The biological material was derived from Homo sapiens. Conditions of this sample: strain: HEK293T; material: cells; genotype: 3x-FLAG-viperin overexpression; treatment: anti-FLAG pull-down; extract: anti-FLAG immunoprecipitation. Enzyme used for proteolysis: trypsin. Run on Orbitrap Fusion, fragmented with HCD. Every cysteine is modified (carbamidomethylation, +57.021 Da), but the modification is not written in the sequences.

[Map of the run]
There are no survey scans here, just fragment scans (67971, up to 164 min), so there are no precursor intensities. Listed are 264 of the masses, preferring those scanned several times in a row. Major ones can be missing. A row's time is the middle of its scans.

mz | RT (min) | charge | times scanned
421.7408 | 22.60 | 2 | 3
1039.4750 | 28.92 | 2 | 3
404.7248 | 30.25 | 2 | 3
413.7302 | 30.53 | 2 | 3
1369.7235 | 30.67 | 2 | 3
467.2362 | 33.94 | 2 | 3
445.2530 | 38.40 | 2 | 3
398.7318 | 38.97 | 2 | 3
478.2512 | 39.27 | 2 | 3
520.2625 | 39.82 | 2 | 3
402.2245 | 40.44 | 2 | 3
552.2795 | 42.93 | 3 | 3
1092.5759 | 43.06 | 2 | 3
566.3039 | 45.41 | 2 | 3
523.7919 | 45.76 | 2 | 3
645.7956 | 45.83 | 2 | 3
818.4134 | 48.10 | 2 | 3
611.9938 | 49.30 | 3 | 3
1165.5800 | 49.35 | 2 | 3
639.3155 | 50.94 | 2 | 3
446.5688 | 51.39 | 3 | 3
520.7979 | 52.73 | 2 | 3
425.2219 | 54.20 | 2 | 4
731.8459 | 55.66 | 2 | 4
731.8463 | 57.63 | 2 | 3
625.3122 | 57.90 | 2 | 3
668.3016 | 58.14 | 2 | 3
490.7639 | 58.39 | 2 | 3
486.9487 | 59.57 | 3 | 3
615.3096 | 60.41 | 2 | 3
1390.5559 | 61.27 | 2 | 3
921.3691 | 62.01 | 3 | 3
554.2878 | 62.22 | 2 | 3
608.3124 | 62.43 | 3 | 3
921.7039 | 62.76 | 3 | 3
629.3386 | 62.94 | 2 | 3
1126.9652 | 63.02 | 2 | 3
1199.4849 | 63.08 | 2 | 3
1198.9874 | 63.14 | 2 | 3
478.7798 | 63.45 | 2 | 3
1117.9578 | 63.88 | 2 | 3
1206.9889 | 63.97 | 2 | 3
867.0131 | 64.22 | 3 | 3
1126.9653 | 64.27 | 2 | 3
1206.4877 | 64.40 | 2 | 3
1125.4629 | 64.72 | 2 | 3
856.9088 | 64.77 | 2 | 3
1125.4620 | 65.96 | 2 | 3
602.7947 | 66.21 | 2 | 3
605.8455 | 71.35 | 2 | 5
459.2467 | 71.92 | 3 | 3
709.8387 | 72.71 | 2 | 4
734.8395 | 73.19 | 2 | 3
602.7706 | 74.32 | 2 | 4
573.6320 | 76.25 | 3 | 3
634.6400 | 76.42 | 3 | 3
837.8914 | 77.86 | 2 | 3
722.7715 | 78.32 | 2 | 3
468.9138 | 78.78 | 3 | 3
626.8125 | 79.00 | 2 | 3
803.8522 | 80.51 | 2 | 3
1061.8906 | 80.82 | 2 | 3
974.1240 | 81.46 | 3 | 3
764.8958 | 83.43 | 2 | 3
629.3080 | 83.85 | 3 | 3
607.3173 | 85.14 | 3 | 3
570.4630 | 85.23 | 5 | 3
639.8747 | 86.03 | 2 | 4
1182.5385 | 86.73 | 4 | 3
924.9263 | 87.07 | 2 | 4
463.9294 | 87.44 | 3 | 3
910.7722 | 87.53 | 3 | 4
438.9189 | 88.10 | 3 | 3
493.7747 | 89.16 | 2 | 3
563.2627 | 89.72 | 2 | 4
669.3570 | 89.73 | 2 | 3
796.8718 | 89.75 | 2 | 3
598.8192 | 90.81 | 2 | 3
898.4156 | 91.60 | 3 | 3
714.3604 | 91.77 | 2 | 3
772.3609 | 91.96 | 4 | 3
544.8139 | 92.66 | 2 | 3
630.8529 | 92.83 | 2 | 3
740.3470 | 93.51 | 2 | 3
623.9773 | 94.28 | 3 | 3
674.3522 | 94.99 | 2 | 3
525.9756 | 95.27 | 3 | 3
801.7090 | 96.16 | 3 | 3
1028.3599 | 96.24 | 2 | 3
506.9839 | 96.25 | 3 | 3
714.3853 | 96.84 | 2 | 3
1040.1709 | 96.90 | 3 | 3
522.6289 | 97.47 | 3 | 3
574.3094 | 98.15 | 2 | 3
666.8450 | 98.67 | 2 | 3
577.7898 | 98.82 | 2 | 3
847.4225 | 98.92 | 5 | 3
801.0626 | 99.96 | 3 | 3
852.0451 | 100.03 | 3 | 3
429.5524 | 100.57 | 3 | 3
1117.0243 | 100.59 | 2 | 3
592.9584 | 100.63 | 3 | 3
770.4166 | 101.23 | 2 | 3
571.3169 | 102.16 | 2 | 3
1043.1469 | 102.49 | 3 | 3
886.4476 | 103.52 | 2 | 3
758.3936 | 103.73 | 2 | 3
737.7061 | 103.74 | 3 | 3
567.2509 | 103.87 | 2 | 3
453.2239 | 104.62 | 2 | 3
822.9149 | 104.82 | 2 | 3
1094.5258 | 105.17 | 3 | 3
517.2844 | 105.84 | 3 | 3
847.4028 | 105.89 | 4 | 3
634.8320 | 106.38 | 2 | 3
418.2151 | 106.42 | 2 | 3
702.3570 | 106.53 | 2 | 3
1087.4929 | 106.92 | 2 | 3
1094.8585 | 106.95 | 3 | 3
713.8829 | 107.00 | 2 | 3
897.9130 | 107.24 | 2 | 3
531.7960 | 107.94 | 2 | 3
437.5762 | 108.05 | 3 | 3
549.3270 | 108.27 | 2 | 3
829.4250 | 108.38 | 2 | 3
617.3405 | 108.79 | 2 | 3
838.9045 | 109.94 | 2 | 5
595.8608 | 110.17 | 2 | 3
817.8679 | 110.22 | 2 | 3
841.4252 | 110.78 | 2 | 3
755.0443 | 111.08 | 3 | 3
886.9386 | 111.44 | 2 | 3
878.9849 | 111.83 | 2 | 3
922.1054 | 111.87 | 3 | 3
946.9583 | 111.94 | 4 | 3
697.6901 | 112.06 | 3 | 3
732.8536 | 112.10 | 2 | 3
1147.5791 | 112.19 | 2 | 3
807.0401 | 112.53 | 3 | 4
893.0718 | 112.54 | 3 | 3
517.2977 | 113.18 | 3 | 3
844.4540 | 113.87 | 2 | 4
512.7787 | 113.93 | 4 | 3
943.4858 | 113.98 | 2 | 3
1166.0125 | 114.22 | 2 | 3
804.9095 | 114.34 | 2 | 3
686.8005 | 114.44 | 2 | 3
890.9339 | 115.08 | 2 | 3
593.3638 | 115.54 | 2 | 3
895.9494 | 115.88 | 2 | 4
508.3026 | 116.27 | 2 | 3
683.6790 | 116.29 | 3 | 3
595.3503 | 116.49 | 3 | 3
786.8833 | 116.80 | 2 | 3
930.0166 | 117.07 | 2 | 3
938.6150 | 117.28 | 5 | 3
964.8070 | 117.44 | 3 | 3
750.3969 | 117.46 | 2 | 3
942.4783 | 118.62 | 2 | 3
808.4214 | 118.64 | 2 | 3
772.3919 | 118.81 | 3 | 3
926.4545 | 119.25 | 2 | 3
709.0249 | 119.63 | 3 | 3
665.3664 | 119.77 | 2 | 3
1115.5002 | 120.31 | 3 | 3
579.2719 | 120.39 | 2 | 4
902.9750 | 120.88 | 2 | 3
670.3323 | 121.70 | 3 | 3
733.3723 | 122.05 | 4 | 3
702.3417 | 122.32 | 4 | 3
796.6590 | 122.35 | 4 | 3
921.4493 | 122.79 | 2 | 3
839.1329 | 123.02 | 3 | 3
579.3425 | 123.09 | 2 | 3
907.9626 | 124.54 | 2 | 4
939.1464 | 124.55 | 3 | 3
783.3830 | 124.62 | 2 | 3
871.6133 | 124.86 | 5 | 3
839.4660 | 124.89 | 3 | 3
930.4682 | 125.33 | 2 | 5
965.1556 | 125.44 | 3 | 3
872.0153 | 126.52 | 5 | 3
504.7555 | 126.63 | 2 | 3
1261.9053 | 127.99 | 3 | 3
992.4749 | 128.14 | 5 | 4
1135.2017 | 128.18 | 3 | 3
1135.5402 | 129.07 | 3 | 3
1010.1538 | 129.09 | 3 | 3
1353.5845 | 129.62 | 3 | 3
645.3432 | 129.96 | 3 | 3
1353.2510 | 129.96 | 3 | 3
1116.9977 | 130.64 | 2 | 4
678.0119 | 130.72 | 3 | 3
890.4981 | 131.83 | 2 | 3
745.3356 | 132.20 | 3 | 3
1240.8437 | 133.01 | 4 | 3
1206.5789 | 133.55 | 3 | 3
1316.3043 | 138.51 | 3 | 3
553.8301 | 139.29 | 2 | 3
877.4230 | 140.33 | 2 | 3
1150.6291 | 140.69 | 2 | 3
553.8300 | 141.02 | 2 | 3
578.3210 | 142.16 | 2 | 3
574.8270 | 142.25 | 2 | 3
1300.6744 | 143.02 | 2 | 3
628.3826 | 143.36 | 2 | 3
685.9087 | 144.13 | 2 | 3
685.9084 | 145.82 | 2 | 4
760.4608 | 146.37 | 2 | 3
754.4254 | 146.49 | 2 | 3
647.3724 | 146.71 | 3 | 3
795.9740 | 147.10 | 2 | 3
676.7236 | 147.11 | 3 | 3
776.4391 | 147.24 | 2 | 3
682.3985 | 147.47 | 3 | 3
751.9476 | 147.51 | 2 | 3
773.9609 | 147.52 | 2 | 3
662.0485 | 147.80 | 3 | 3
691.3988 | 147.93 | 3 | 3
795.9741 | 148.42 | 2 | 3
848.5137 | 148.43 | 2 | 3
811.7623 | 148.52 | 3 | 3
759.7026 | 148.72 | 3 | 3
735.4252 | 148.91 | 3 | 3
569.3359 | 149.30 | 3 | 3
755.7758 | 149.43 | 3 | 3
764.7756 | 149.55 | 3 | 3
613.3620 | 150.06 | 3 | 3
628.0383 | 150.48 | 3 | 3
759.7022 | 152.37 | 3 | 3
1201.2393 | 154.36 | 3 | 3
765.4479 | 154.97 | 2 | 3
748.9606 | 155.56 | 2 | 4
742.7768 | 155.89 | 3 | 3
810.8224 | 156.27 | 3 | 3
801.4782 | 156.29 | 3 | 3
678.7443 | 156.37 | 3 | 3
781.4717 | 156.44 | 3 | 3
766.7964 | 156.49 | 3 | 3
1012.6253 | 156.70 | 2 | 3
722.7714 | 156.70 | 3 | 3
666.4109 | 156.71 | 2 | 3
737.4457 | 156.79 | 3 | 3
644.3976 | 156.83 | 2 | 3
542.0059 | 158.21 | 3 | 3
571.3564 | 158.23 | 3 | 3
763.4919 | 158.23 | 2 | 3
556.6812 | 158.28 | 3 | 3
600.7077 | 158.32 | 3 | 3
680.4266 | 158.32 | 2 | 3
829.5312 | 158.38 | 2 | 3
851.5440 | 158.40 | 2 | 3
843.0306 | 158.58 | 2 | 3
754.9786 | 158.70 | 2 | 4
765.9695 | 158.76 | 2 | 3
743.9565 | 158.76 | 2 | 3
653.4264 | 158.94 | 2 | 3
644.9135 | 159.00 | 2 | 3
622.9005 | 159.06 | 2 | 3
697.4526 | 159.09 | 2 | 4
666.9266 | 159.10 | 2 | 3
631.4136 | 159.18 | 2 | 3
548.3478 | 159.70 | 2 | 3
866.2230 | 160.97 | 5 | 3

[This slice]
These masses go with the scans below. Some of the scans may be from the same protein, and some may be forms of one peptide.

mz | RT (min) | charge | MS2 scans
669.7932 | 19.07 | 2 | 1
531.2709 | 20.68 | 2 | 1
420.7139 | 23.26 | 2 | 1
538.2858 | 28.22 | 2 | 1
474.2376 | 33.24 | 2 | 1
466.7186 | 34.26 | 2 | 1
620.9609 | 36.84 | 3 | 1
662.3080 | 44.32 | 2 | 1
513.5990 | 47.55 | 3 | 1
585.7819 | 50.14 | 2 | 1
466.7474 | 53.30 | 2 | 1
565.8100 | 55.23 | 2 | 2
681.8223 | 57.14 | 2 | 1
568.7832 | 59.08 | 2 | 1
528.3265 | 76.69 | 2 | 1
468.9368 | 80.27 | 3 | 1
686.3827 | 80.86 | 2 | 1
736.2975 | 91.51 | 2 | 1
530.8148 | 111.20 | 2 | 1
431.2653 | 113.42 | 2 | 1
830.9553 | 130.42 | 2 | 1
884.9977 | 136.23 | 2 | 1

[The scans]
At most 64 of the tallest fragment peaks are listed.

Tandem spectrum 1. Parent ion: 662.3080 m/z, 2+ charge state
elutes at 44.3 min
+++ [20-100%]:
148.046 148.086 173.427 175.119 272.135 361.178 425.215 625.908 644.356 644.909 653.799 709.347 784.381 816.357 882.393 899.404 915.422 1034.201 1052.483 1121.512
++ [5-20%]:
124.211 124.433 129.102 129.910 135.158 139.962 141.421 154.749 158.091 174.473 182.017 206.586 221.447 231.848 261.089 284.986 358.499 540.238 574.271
Explained peaks: 175.119 (y1), 425.215 (y3), 540.238 (y4), 816.357 (y6), 915.422 (y7), 1052.483 (y8), 272.135 (b2), 784.381 (b6), 899.404 (b7), 158.091 (y1-NH3), 653.799 (precursor-NH3 2+)
Ranked matches:
  RDHVFEDSYR (confident, 99%)

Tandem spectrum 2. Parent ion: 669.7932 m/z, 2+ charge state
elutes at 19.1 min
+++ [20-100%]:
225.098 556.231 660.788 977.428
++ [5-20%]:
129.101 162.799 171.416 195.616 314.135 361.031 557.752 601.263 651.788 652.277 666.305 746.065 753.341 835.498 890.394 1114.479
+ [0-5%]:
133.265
Explained peaks: 666.305 (y8), 753.341 (y9), 890.394 (y10), 977.428 (y11), 1114.479 (y12), 557.752 (y12 2+), 601.263 (y13 2+), 225.098 (b2), 129.101 (y1-H2O), 660.788 (precursor-H2O 2+)
Ranked matches:
  HSHSHSGSSSGGSK (fairly confident, 90%)

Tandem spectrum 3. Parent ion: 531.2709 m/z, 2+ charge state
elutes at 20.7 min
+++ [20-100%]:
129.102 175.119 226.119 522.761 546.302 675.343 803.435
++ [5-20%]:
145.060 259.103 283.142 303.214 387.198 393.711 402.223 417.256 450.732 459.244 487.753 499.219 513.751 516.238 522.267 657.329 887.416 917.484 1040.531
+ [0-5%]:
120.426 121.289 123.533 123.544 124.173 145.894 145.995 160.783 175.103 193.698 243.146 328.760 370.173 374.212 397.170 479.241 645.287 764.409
Explained peaks: 175.119 (y1), 303.214 (y2), 417.256 (y3), 546.302 (y4), 675.343 (y5), 803.435 (y6), 402.223 (y6 2+), 917.484 (y7), 459.244 (y7 2+), 487.753 (y8 2+), 145.060 (b2), 259.103 (b3), 387.198 (b4), 516.238 (b5), 645.287 (b6), 887.416 (b8), 657.329 (y5-H2O), 393.711 (y6-NH3 2+), 450.732 (y7-NH3 2+), 479.241 (y8-NH3 2+), 370.173 (b4-NH3), 499.219 (b5-NH3), 522.267 (precursor-H2O 2+), 522.761 (precursor-NH3 2+), 243.146 (internal NK)
Ranked matches:
  SGNKEENKR (confident, 99%)

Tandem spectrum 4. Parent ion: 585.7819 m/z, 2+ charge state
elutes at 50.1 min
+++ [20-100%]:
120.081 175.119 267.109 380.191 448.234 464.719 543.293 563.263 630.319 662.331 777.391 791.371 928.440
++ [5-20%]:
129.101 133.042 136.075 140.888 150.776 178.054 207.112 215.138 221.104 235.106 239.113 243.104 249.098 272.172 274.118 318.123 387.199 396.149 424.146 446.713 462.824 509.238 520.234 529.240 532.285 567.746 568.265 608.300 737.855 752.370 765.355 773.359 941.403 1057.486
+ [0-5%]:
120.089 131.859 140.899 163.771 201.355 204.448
Explained peaks: 175.119 (y1), 448.234 (y3), 563.263 (y4), 662.331 (y5), 791.371 (y6), 928.440 (y7), 464.719 (y7 2+), 1057.486 (y8), 529.240 (y8 2+), 380.191 (b3), 509.238 (b4), 608.300 (b5), 318.123 (y2-NH3), 773.359 (y6-H2O), 520.234 (y8-H2O 2+), 215.138 (a2), 239.113 (internal EH-CO), 249.098 (internal EH-H2O), 267.109 (internal EH), 396.149 (internal EHE), 133.042 (immonium C(cam))
Ranked matches:
  LEHEVDLCR (confident, 99%)

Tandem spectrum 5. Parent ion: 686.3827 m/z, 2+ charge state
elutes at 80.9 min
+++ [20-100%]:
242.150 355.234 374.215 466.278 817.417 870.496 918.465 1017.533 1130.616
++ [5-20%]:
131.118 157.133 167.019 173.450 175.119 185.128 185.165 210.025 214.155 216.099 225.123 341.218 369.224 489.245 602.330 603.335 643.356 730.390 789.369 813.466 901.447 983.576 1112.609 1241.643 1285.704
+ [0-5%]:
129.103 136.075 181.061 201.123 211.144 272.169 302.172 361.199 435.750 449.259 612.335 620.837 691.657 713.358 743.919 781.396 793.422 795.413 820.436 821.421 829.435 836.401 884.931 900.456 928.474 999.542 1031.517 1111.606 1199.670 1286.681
Explained peaks: 175.119 (y1), 374.215 (y3), 489.245 (y4), 602.330 (y5), 730.390 (y6), 817.417 (y7), 918.465 (y8), 1017.533 (y9), 1130.616 (y10), 242.150 (b2), 355.234 (b3), 713.358 (y6-NH3), 900.456 (y8-H2O), 1112.609 (y10-H2O), 1241.643 (y11-NH3), 620.837 (y11-H2O 2+), 225.123 (b2-NH3), 214.155 (a2), 201.123 (internal VT), 216.099 (internal SQ), 341.218 (internal QLV)
Ranked matches:
  IQLVTSQIDAQR (confident, 99%)

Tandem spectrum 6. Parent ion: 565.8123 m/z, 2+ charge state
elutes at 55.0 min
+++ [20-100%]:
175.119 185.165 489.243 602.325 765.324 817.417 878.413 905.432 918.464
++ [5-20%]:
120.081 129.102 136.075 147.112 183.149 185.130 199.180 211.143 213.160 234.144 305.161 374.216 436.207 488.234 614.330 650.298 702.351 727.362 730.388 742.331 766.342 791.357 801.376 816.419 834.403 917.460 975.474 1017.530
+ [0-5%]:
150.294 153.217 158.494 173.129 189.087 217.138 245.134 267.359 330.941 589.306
Against scan 5, the neutral mass is about 241.14 Da lighter. The peaks in common include that scan's y1, y3, y4, y5, y6, y7, y8 and y9.
Explained peaks: 175.119 (y1), 374.216 (y3), 489.243 (y4), 602.325 (y5), 730.388 (y6), 817.417 (y7), 918.464 (y8), 1017.530 (y9), 213.160 (b2), 185.165 (a2), 189.087 (internal TS)
Ranked matches:
  LVTSQIDAQR (confident, 99%)

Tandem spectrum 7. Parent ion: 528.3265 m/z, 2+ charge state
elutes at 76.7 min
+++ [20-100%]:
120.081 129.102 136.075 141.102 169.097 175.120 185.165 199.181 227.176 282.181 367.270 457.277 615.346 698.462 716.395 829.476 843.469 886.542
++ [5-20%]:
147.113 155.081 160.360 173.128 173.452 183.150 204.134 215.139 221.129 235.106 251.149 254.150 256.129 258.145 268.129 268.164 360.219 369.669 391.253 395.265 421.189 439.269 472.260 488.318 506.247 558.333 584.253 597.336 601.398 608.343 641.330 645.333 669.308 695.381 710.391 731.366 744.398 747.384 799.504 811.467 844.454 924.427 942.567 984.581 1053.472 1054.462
Explained peaks: 147.113 (y1), 204.134 (y2), 360.219 (y4), 457.277 (y5), 558.333 (y6), 615.346 (y7), 716.395 (y8), 829.476 (y9), 942.567 (y10), 227.176 (b2), 129.102 (y1-H2O), 597.336 (y7-H2O), 811.467 (y9-H2O), 199.181 (a2), 254.150 (internal PGV), 256.129 (internal GTP)
Ranked matches:
  ILLTGTPGVGK (confident, 99%)

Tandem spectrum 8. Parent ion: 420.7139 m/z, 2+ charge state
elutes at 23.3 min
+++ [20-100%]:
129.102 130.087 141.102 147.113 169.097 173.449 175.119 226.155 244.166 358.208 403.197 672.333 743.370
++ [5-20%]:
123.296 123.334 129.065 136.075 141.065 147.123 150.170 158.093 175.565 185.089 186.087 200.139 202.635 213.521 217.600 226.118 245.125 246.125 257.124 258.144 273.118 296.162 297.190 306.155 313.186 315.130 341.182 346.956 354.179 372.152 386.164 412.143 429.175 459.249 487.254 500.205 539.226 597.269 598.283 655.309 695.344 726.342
Explained peaks: 147.113 (y1), 244.166 (y2), 358.208 (y3), 487.254 (y4), 672.333 (y6), 743.370 (y7), 169.097 (b2), 226.118 (b3), 354.179 (b4), 597.269 (b6), 129.102 (y1-H2O), 130.087 (y1-NH3), 226.155 (y2-H2O), 341.182 (y3-NH3), 598.283 (y5-NH3), 655.309 (y6-NH3), 726.342 (y7-NH3), 141.102 (a2), 129.065 (internal AG), 158.093 (internal GQ-CO), 186.087 (internal GQ), 257.124 (internal AGQ), 315.130 (internal GQE), 372.152 (internal QEN), 386.164 (internal AGQE), 429.175 (internal GQEN)
Ranked matches:
  PAGQENPK (confident, 99%)

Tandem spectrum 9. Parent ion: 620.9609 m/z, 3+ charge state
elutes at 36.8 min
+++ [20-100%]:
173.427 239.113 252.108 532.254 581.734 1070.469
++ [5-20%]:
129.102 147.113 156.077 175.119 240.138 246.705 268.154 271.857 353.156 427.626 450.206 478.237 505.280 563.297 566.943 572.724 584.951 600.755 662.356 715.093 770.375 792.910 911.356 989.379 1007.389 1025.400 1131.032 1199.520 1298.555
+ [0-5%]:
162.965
Explained peaks: 147.113 (y1), 532.254 (y4), 770.375 (y6), 1070.469 (y9), 1199.520 (y10), 1298.555 (y11), 239.113 (b2), 353.156 (b3), 450.206 (b4), 563.297 (b5), 662.356 (b6), 129.102 (y1-H2O)
Ranked matches:
  HTNPIVEN[Deamidated]GQTHPCQK (fairly confident, 95%)

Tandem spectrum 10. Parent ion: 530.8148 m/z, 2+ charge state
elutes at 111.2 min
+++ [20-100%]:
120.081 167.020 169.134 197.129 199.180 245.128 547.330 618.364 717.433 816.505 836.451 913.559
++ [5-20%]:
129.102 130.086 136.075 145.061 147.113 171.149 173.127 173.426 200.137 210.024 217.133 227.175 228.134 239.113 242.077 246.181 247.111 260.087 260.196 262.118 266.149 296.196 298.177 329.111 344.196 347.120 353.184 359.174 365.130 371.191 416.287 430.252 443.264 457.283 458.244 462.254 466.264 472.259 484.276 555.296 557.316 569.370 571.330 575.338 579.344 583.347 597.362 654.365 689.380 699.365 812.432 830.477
Explained peaks: 147.113 (y1), 260.196 (y2), 416.287 (y4), 547.330 (y5), 618.364 (y6), 717.433 (y7), 816.505 (y8), 913.559 (y9), 457.283 (y9 2+), 245.128 (b2), 344.196 (b3), 443.264 (b4), 129.102 (y1-H2O), 130.086 (y1-NH3), 217.133 (a2), 169.134 (internal PV-CO), 197.129 (internal PV), 296.196 (internal PVV), 359.174 (internal VAMG), 555.296 (internal PVVAMG), 120.081 (immonium F)
Ranked matches:
  FPVVAMGVLK (confident, 99%)
Probable co-eluting peptide: LLFNLSEVK/2 at m/z 531.81, with 227.175 (b2), 246.181 (y2), 462.254 (y4), 575.338 (y5), 689.380 (y6), 836.451 (y7)

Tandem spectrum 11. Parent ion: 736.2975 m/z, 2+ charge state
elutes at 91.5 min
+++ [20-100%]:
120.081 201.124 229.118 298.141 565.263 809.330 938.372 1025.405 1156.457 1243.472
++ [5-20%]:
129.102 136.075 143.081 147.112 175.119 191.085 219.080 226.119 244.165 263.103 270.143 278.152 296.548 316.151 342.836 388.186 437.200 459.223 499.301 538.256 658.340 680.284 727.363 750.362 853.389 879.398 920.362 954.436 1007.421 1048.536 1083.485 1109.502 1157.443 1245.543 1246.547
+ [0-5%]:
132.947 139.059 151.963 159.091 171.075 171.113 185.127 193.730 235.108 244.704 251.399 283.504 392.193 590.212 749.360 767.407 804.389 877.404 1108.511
Explained peaks: 175.119 (y1), 437.200 (y3), 565.263 (y4), 680.284 (y5), 809.330 (y6), 938.372 (y7), 1025.405 (y8), 1156.457 (y9), 1243.472 (y10), 229.118 (b2), 316.151 (b3), 920.362 (y7-H2O), 298.141 (b3-H2O), 201.124 (a2), 191.085 (internal SM-CO), 219.080 (internal SM)
Ranked matches:
  DLSMSEEDQMMR (confident, 99%)

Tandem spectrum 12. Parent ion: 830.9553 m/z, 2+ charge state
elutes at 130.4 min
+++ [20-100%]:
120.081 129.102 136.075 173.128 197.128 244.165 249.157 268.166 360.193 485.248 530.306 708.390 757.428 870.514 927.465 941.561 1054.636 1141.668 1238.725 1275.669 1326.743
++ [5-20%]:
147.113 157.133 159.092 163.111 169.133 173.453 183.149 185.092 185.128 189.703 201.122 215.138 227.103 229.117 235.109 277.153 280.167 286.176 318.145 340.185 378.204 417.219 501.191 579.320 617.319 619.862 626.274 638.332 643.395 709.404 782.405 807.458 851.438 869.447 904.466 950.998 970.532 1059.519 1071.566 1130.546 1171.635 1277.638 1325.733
Explained peaks: 417.219 (y3), 530.306 (y4), 643.395 (y5), 757.428 (y6), 870.514 (y7), 941.561 (y8), 1054.636 (y9), 1141.668 (y10), 1238.725 (y11), 619.862 (y11 2+), 1325.733 (y12), 904.466 (b9), 318.145 (b3-H2O), 120.081 (immonium F), 1326.743 (y12 isotope)
Ranked matches:
  STFSPSLALNIIQNR (confident, 99%)

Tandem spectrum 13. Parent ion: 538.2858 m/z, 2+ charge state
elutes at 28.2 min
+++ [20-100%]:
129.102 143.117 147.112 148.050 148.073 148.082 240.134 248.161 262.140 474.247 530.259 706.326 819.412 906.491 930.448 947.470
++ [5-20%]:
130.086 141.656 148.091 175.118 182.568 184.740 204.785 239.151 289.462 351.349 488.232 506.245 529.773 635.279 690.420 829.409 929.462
Explained peaks: 147.112 (y1), 248.161 (y2), 506.245 (y4), 706.326 (y6), 819.412 (y7), 947.470 (y8), 929.462 (b8), 129.102 (y1-H2O), 130.086 (y1-NH3), 488.232 (y4-H2O), 930.448 (y8-NH3), 239.151 (b2-H2O), 240.134 (b2-NH3), 529.773 (precursor-NH3 2+)
Ranked matches:
  KQLAEEETK (confident, 99%)

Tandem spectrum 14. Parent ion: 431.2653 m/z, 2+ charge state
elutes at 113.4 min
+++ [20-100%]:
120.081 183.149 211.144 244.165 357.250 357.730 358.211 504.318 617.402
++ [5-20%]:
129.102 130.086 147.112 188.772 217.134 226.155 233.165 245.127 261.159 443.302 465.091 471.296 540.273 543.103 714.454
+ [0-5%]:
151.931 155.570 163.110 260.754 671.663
Explained peaks: 147.112 (y1), 244.165 (y2), 357.250 (y3), 504.318 (y4), 617.402 (y5), 714.454 (y6), 357.730 (y6 2+), 245.127 (b2), 358.211 (b3), 129.102 (y1-H2O), 130.086 (y1-NH3), 226.155 (y2-H2O), 217.134 (a2), 183.149 (internal PL-CO), 211.144 (internal PL), 233.165 (internal LF-CO), 261.159 (internal LF), 471.296 (internal PLFL), 120.081 (immonium F)
Ranked matches:
  FPLFLPK (confident, 99%)

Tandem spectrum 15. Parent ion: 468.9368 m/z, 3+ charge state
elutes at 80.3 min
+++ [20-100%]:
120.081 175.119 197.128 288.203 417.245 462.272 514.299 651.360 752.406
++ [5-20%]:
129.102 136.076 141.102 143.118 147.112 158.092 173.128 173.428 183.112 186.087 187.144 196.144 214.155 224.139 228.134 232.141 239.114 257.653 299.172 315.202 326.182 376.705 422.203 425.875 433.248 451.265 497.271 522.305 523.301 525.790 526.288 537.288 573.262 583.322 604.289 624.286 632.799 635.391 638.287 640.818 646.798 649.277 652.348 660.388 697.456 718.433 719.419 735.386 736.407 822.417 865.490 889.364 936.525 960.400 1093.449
Explained peaks: 175.119 (y1), 288.203 (y2), 417.245 (y3), 514.299 (y4), 257.653 (y4 2+), 651.360 (y5), 326.182 (y5 2+), 752.406 (y6), 376.705 (y6 2+), 865.490 (y7), 433.248 (y7 2+), 936.525 (y8), 525.790 (y9 2+), 158.092 (y1-NH3), 497.271 (y4-NH3), 224.139 (b2-H2O), 451.265 (b4-H2O), 522.305 (b5-H2O), 635.391 (b6-H2O), 214.155 (a2), 186.087 (internal NA), 228.134 (internal LN), 239.114 (internal TH), 299.172 (internal LNA), 526.288 (y9 2+ isotope)
Ranked matches:
  QLLNAITHPEIR (confident, 99%)

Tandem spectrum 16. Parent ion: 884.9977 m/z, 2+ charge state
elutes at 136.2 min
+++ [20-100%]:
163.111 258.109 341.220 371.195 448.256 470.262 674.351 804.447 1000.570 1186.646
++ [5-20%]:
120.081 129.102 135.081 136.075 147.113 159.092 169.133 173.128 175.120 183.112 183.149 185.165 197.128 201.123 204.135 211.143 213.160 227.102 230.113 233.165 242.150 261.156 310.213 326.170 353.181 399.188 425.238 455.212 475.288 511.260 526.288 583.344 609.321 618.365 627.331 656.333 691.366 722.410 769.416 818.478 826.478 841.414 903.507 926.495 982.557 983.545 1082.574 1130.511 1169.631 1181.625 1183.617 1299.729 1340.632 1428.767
Explained peaks: 147.113 (y1), 261.156 (y2), 475.288 (y4), 691.366 (y6), 804.447 (y7), 903.507 (y8), 1000.570 (y9), 1186.646 (y10), 1299.729 (y11), 1428.767 (y12), 213.160 (b2), 341.220 (b3), 470.262 (b4), 583.344 (b5), 769.416 (b6), 129.102 (y1-H2O), 982.557 (y9-H2O), 983.545 (y9-NH3), 1169.631 (y10-NH3), 185.165 (a2), 169.133 (internal PV-CO), 173.128 (internal LS-CO), 183.112 (internal LS-H2O), 197.128 (internal PV), 201.123 (internal LS), 230.113 (internal QE-CO), 242.150 (internal IQ), 258.109 (internal QE), 310.213 (internal PVL), 353.181 (internal IQE-H2O), 371.195 (internal IQE), 526.288 (internal PVLSE), 627.331 (internal PVLSET), 159.092 (immonium W)
Ranked matches:
  VIQEIWPVLSETLNK (confident, 99%)

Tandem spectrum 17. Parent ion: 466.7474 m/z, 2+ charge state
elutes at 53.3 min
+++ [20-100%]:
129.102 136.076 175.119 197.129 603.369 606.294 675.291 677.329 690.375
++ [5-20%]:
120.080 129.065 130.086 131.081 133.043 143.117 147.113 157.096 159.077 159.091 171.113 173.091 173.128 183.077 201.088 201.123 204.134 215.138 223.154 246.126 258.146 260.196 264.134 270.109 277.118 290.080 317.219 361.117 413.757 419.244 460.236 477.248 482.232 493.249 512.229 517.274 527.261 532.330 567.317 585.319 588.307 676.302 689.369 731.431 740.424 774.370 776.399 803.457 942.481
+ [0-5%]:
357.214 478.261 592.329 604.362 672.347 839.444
Explained peaks: 147.113 (y1), 204.134 (y2), 317.219 (y3), 477.248 (y4), 606.294 (y5), 677.329 (y6), 776.399 (y7), 157.096 (b2), 130.086 (y1-NH3), 129.102 (a2), 361.117 (internal AEC), 133.043 (immonium C(cam))
Ranked matches:
  GVVAECIGK (confident, 99%)

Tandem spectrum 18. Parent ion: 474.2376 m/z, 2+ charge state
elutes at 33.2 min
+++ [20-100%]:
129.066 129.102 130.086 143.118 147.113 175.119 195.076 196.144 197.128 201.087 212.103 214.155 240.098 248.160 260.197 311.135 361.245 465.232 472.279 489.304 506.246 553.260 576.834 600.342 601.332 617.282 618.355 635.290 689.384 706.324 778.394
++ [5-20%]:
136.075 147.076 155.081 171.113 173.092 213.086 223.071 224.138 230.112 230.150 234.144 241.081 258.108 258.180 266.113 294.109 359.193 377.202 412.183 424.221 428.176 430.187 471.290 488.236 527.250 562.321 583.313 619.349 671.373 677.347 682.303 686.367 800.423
Against scan 13, the neutral mass is about 128.10 Da lighter. Recurring here: scan 13's y1, y2, y4 and y6.
Explained peaks: 147.113 (y1), 248.160 (y2), 377.202 (y3), 506.246 (y4), 635.290 (y5), 706.324 (y6), 129.102 (y1-H2O), 130.086 (y1-NH3), 230.150 (y2-H2O), 359.193 (y3-H2O), 488.236 (y4-H2O), 617.282 (y5-H2O), 224.138 (b2-H2O), 424.221 (b4-H2O), 553.260 (b5-H2O), 682.303 (b6-H2O), 214.155 (a2), 465.232 (precursor-H2O 2+)
Ranked matches:
  QLAEEETK (confident, 99%)

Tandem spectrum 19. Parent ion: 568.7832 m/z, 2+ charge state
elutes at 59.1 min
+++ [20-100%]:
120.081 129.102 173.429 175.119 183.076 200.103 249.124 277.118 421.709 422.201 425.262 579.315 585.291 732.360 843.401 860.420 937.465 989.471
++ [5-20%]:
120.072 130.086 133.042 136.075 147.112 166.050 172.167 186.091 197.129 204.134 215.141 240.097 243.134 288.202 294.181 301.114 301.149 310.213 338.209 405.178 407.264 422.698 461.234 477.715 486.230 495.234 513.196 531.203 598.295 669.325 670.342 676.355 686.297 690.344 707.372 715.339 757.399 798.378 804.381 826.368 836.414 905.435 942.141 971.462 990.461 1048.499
Explained peaks: 147.112 (y1), 294.181 (y2), 407.264 (y3), 579.315 (y5), 707.372 (y6), 836.414 (y7), 937.465 (y8), 200.103 (b2), 301.149 (b3), 990.461 (b9), 129.102 (y1-H2O), 130.086 (y1-NH3), 690.344 (y6-NH3), 1048.499 (y9-NH3), 183.076 (b2-NH3), 826.368 (b8-NH3), 301.114 (internal QGD), 120.081 (immonium F)
Ranked matches:
  AQTEQGDIFK (confident, 99%)

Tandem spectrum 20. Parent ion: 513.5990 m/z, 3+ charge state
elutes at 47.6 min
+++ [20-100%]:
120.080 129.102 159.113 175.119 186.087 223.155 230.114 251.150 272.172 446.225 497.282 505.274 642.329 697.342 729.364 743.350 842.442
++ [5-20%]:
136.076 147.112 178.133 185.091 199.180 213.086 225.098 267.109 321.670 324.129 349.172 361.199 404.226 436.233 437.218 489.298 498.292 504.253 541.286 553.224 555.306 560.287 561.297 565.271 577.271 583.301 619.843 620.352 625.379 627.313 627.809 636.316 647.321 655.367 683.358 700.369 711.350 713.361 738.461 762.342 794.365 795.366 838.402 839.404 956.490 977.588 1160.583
Explained peaks: 175.119 (y1), 404.226 (y3), 505.274 (y4), 642.329 (y5), 321.670 (y5 2+), 729.364 (y6), 842.442 (y7), 956.490 (y8), 1160.583 (y10), 251.150 (b2), 436.233 (b4), 583.301 (b5), 697.342 (b6), 349.172 (b6 2+), 711.350 (y6-H2O), 636.316 (y11-NH3 2+), 361.199 (b3-H2O), 223.155 (a2), 555.306 (a5), 186.087 (internal QG), 225.098 (internal SH), 230.114 (internal TQ), 120.080 (immonium F)
Ranked matches:
  HIQGFNISHTQTR (confident, 99%)

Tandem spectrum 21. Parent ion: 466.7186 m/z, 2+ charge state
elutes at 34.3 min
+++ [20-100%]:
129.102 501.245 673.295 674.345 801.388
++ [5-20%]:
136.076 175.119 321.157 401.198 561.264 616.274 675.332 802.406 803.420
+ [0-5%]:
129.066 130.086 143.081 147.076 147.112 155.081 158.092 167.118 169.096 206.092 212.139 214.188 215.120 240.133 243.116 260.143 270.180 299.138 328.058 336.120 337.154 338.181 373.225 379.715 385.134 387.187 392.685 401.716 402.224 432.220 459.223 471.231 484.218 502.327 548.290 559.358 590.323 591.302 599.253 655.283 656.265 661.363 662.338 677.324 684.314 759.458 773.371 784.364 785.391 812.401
Explained peaks: 175.119 (y1), 338.181 (y2), 501.245 (y3), 616.274 (y4), 673.295 (y5), 337.154 (y5 2+), 801.388 (y6), 401.198 (y6 2+), 260.143 (b2), 158.092 (y1-NH3), 321.157 (y2-NH3), 484.218 (y3-NH3), 655.283 (y5-H2O), 656.265 (y5-NH3), 784.364 (y6-NH3), 392.685 (y6-NH3 2+), 243.116 (b2-NH3), 336.120 (internal GDY), 136.076 (immonium Y)
Ranked matches:
  MKGDYYR (confident, 99%)
Probable co-eluting peptide: MKLEQER/2 at m/z 467.25, with 373.225 (b3), 432.220 (y3), 561.264 (y4), 674.345 (y5)

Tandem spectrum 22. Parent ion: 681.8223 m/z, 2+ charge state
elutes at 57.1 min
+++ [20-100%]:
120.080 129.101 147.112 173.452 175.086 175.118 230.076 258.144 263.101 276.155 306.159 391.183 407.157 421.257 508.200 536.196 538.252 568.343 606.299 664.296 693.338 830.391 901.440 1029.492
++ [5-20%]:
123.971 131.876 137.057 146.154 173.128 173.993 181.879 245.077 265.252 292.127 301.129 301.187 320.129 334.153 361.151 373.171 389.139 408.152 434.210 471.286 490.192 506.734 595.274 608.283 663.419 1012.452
Explained peaks: 175.118 (y1), 606.299 (y5), 693.338 (y6), 830.391 (y7), 901.440 (y8), 1029.492 (y9), 608.283 (y10 2+), 334.153 (b2), 1012.452 (y9-NH3), 506.734 (y9-NH3 2+), 306.159 (a2), 258.144 (internal SGI), 120.080 (immonium F)
Ranked matches:
  FWQAHSGICTR (confident, 99%)

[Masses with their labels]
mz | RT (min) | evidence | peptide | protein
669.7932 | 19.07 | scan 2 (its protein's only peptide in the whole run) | HSHSHSGSSSGGSK | CCNT2 (rests on one peptide)
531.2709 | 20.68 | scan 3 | SGNKEENKR | MAP2K7
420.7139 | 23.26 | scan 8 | PAGQENPK | DARS2
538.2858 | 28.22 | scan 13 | KQLAEEETK | HUWE1
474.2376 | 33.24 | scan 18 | QLAEEETK | HUWE1
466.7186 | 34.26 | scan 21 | MKGDYYR | YWHAZ (or a close relative)
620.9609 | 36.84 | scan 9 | HTNPIVEN[Deamidated]GQTHPCQK | TNPO3
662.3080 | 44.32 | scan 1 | RDHVFEDSYR | HUWE1
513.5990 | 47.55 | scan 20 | HIQGFNISHTQTR | SNRNP200
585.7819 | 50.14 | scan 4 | LEHEVDLCR | HUWE1
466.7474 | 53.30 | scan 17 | GVVAECIGK | CAND2
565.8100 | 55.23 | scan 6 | LVTSQIDAQR | ALYREF
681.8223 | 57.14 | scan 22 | FWQAHSGICTR | MLST8
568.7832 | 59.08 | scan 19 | AQTEQGDIFK | SF3B3
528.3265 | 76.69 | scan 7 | ILLTGTPGVGK | AK6
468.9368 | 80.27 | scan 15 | QLLNAITHPEIR | DCAKD
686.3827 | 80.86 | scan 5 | IQLVTSQIDAQR | ALYREF
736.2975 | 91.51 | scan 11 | DLSMSEEDQMMR | HUWE1
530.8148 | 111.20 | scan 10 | FPVVAMGVLK | NELFCD
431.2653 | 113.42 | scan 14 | FPLFLPK | DARS2
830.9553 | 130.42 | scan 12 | STFSPSLALNIIQNR | NAT10
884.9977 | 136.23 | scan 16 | VIQEIWPVLSETLNK | TNPO3

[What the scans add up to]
- Scans 1, 4, 11, 13 and 18: 5 peptides of E3 ubiquitin-protein ligase HUWE1 (HUWE1, Q7Z6Z7). These scans cover residues 460-468, 1366-1377, 2695-2703 and 4023-4032 of its 4374 residues.
- Scans 5 and 6: 2 peptides of THO complex subunit 4 (ALYREF, Q86V81). These scans cover residues 178-189 of its 257 residues.
- Scans 8 and 14: 2 peptides of Aspartate--tRNA ligase, mitochondrial (DARS2, Q6PI48). These scans cover residues 126-133 and 484-490 of its 645 residues.
- Scans 9 and 16: 2 peptides of Transportin-3 (TNPO3, Q9Y5L0). These scans cover residues 621-651 of its 923 residues.